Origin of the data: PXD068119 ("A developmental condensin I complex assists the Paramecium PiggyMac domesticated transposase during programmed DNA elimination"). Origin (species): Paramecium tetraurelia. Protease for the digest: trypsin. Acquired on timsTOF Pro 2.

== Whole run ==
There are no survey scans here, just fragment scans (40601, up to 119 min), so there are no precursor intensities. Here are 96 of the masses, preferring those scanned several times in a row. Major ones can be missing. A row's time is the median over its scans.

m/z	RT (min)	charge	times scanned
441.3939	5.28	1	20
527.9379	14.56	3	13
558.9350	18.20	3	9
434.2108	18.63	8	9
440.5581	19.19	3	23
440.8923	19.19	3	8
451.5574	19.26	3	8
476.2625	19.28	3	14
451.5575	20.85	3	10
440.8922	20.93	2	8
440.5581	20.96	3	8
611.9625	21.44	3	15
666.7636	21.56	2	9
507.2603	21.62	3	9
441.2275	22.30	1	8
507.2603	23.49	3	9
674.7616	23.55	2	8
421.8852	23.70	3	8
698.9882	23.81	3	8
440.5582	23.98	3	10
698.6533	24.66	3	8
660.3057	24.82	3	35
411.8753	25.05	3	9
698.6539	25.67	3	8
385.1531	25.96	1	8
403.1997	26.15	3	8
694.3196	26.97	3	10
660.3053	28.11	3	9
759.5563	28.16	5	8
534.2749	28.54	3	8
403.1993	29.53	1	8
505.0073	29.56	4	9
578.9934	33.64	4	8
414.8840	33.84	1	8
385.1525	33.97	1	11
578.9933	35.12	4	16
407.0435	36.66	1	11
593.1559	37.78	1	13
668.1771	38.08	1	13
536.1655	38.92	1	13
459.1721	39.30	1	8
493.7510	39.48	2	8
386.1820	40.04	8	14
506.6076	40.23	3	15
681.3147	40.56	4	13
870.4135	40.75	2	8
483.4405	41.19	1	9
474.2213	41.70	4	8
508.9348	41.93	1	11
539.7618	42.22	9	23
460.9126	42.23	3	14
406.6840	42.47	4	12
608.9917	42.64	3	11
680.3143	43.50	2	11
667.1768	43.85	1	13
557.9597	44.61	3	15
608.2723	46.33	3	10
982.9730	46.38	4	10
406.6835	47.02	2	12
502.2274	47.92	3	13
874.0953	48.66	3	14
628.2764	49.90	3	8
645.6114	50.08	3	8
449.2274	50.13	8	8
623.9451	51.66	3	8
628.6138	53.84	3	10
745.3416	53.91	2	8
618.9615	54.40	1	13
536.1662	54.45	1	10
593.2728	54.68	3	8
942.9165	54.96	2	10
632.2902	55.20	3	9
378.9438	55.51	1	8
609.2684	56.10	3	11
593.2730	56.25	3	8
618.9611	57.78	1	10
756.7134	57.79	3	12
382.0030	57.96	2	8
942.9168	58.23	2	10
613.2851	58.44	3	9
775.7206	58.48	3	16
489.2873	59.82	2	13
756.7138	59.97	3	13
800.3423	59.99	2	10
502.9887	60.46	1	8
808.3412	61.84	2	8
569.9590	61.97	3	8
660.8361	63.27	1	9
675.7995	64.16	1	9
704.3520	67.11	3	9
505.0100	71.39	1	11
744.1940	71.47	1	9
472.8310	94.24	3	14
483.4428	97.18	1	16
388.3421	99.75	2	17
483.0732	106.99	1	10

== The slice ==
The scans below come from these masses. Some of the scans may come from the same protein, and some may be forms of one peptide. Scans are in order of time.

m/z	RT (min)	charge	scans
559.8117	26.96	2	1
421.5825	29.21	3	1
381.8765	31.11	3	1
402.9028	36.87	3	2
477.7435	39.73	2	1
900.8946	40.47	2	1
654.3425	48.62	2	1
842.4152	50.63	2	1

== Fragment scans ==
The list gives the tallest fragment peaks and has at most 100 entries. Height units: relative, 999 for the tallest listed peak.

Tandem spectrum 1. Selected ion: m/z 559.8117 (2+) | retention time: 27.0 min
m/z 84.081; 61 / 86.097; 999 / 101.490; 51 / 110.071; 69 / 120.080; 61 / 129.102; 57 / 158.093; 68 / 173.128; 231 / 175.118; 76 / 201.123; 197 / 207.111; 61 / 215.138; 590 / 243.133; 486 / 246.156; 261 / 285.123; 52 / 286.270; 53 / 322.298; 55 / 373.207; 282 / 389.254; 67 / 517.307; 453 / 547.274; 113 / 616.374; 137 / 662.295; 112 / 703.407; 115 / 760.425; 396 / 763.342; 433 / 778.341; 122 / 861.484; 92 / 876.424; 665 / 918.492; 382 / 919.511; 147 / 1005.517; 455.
First choice: LSGTGSVGATIR
How sure: near certain, 99%
Annotated peaks:
86.097,imm L/I
158.093,y1-17
173.128,a2
175.118,y1
201.123,b2
215.138,internal-TI
389.254,y3
517.307,y5
616.374,y6
703.407,y7
760.425,y8
861.484,y9
918.492,y10
1005.517,y11

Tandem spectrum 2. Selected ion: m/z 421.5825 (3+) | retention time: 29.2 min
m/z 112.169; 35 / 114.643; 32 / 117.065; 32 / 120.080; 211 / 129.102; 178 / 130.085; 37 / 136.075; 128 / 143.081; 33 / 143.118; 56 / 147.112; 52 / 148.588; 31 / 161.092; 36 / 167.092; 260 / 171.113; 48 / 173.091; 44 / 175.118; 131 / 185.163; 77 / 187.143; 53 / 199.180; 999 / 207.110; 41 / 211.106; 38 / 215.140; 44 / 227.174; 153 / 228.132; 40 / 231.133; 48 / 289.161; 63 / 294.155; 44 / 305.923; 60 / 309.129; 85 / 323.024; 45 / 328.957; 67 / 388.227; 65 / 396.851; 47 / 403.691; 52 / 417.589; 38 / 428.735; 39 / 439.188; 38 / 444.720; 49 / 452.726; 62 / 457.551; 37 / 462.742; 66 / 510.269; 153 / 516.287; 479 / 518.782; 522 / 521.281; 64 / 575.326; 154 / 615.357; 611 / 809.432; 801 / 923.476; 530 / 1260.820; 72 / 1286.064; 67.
First choice: LIINH[+57.0215]VQVNR
How sure: very likely, 90%
Annotated peaks:
175.118,y1
199.180,a2
227.174,b2
228.132,internal-IN
289.161,y2
294.155,internal-H[+57.0215]V
309.129,internal-NH[+57.0215]
388.227,y3
510.269,y8-17^2+
516.287,y4
518.782,y8^2+
521.281,internal-INH[+57.0215]V
575.326,y9^2+
615.357,y5
809.432,y6
923.476,y7

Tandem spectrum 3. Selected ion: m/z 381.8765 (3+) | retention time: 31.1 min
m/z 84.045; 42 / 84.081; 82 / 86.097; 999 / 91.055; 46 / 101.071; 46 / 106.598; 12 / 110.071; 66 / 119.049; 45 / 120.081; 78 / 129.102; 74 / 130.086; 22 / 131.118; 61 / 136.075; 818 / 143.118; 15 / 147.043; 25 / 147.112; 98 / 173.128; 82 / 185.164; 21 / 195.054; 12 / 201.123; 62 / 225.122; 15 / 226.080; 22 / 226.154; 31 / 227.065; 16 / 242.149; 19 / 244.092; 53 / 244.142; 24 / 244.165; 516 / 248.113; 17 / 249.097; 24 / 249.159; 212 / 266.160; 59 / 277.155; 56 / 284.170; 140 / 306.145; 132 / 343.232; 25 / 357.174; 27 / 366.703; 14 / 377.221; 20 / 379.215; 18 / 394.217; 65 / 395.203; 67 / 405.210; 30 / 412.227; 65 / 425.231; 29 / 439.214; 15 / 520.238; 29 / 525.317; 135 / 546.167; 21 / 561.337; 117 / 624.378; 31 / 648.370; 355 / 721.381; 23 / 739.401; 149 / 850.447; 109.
First choice: YLQDVLQHK
How sure: near certain, 99%
Annotated peaks:
84.045,imm Q-17
84.081,imm K-17
86.097,imm L/I
101.071,imm Q
110.071,imm H
129.102,y1-18
130.086,y1-17
136.075,imm Y
147.112,y1
242.149,internal-LQ
244.092,internal-QD
249.159,a2
266.160,y2-18
277.155,b2
284.170,y2
357.174,internal-LQD
377.221,a3
394.217,y3-18
395.203,y3-17
405.210,b3
412.227,y3
425.231,y7-18^2+
520.238,b4
525.317,y4
624.378,y5
739.401,y6
850.447,y7-17

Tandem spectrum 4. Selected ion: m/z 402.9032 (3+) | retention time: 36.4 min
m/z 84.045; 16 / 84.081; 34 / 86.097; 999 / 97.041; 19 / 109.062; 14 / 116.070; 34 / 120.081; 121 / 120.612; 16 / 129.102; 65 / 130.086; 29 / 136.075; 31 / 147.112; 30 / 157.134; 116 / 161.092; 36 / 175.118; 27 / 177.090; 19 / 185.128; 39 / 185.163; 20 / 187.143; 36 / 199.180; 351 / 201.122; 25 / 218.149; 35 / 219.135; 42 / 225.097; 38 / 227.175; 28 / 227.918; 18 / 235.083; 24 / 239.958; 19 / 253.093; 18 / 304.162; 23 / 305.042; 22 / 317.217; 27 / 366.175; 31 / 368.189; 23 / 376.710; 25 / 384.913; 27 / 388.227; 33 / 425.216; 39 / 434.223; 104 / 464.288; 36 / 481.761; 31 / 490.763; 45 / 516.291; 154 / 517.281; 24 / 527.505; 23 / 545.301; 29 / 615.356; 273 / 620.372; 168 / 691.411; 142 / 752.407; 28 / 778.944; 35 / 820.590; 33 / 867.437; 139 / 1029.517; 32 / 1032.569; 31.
Compared with scan 2, this peptide measures about 56.04 Da lighter. Recurring here: that scan's b2, y1, y3, y4 and y5. Shifted by that mass, divided by the ion's charge: that scan's y7 to 867.437, y8^2+ to 490.763.
First choice: LIIN[+0.9840]HVQVNR
How sure: near certain, 99%
Annotated peaks:
84.045,imm Q-17
86.097,imm L/I
175.118,y1
199.180,a2
225.097,internal-N[+0.9840]H-28
227.175,b2
253.093,internal-N[+0.9840]H
366.175,internal-IN[+0.9840]H
376.710,y6^2+
388.227,y3
434.223,y7^2+
490.763,y8^2+
516.291,y4
615.356,y5
691.411,b6
752.407,y6
867.437,y7
1032.569,b9

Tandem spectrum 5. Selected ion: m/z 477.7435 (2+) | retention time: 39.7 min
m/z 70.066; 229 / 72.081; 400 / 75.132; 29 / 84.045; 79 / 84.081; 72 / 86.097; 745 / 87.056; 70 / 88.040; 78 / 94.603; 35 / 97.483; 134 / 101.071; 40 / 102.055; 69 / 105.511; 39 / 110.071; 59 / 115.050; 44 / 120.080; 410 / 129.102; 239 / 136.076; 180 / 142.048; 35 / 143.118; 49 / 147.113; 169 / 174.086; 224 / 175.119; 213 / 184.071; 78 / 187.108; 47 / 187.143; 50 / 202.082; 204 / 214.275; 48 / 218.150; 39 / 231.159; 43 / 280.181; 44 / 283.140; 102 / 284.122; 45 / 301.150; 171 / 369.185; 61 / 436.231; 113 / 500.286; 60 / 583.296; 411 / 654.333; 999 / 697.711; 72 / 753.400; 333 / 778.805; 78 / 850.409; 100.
First choice: NSVAFFNR
How sure: near certain, 99%
Annotated peaks:
72.081,imm V
87.056,a1
120.080,imm F
174.086,a2
175.119,y1
184.071,b2-18
187.108,internal-SV
202.082,b2
283.140,b3-18
284.122,b3-17
301.150,b3
436.231,y3
583.296,y4
654.333,y5
753.400,y6

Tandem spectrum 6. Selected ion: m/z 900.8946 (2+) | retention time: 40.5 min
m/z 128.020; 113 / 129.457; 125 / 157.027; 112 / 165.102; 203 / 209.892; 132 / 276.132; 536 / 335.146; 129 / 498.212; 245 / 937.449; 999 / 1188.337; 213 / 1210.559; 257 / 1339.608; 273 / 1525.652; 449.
First choice: FQGEEGDTPQTIYC[+57.0215]R
How sure: very likely, 90%
Annotated peaks:
276.132,b2
335.146,y2
498.212,y3
937.449,y7
1210.559,y10
1339.608,y11
1525.652,y13

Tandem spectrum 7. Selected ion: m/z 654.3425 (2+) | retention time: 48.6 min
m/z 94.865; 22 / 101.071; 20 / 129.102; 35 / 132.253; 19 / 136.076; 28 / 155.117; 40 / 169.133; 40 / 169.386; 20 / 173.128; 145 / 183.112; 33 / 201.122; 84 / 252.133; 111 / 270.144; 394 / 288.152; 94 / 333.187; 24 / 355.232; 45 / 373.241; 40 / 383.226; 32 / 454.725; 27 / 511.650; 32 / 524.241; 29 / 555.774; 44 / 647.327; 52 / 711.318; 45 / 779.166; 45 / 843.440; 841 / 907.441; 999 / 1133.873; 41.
First choice: LSSIPVM[+15.9949]FNQR
How sure: very likely, 90%
Annotated peaks:
101.071,imm Q
173.128,a2
183.112,b2-18
201.122,b2
270.144,b3-18
288.152,b3
383.226,b4-18
647.327,y5-64
711.318,y5
907.441,y7

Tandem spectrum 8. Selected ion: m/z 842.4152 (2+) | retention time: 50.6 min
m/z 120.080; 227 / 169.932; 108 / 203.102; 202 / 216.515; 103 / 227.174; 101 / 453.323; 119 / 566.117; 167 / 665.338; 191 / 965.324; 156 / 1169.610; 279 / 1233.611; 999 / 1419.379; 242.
First choice: TTFTPEQLTGSM[+15.9949]LNK
How sure: toss-up, 60%
Annotated peaks:
120.080,imm F
203.102,b2
665.338,y6
1169.610,y11-64
1233.611,y11

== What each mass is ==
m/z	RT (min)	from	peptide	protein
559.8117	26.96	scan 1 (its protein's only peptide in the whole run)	LSGTGSVGATIR	pp63-2 (or a close relative) (rests on one peptide)
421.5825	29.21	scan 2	LIINH[+57.0215]VQVNR	Large ribosomal subunit protein uL22 (A0CXX4)
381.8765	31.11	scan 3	YLQDVLQHK	Large ribosomal subunit protein uL22 (A0CXX4)
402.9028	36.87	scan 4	LIIN[+0.9840]HVQVNR	Large ribosomal subunit protein uL22 (A0CXX4)
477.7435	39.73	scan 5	NSVAFFNR	Uncharacterized protein (A0DJC4)
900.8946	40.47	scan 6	FQGEEGDTPQTIYC[+57.0215]R	Aminopeptidase (A0DTA8)
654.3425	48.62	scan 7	LSSIPVM[+15.9949]FNQR	Aminopeptidase (A0DTA8)
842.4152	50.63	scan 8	TTFTPEQLTGSM[+15.9949]LNK (uncertain)	Uncharacterized protein (A0DJC4), if the peptide is right

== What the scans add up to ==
- Scans 2, 3 and 4: 2 peptides of Large ribosomal subunit protein uL22 (GSPATT00011273001, A0CXX4). These scans cover residues 48-56 and 113-122 of its 184 residues.
- Scans 6 and 7: 2 peptides of Aminopeptidase (GSPATT00019968001, A0DTA8). These scans cover residues 293-307 and 434-444 of its 966 residues.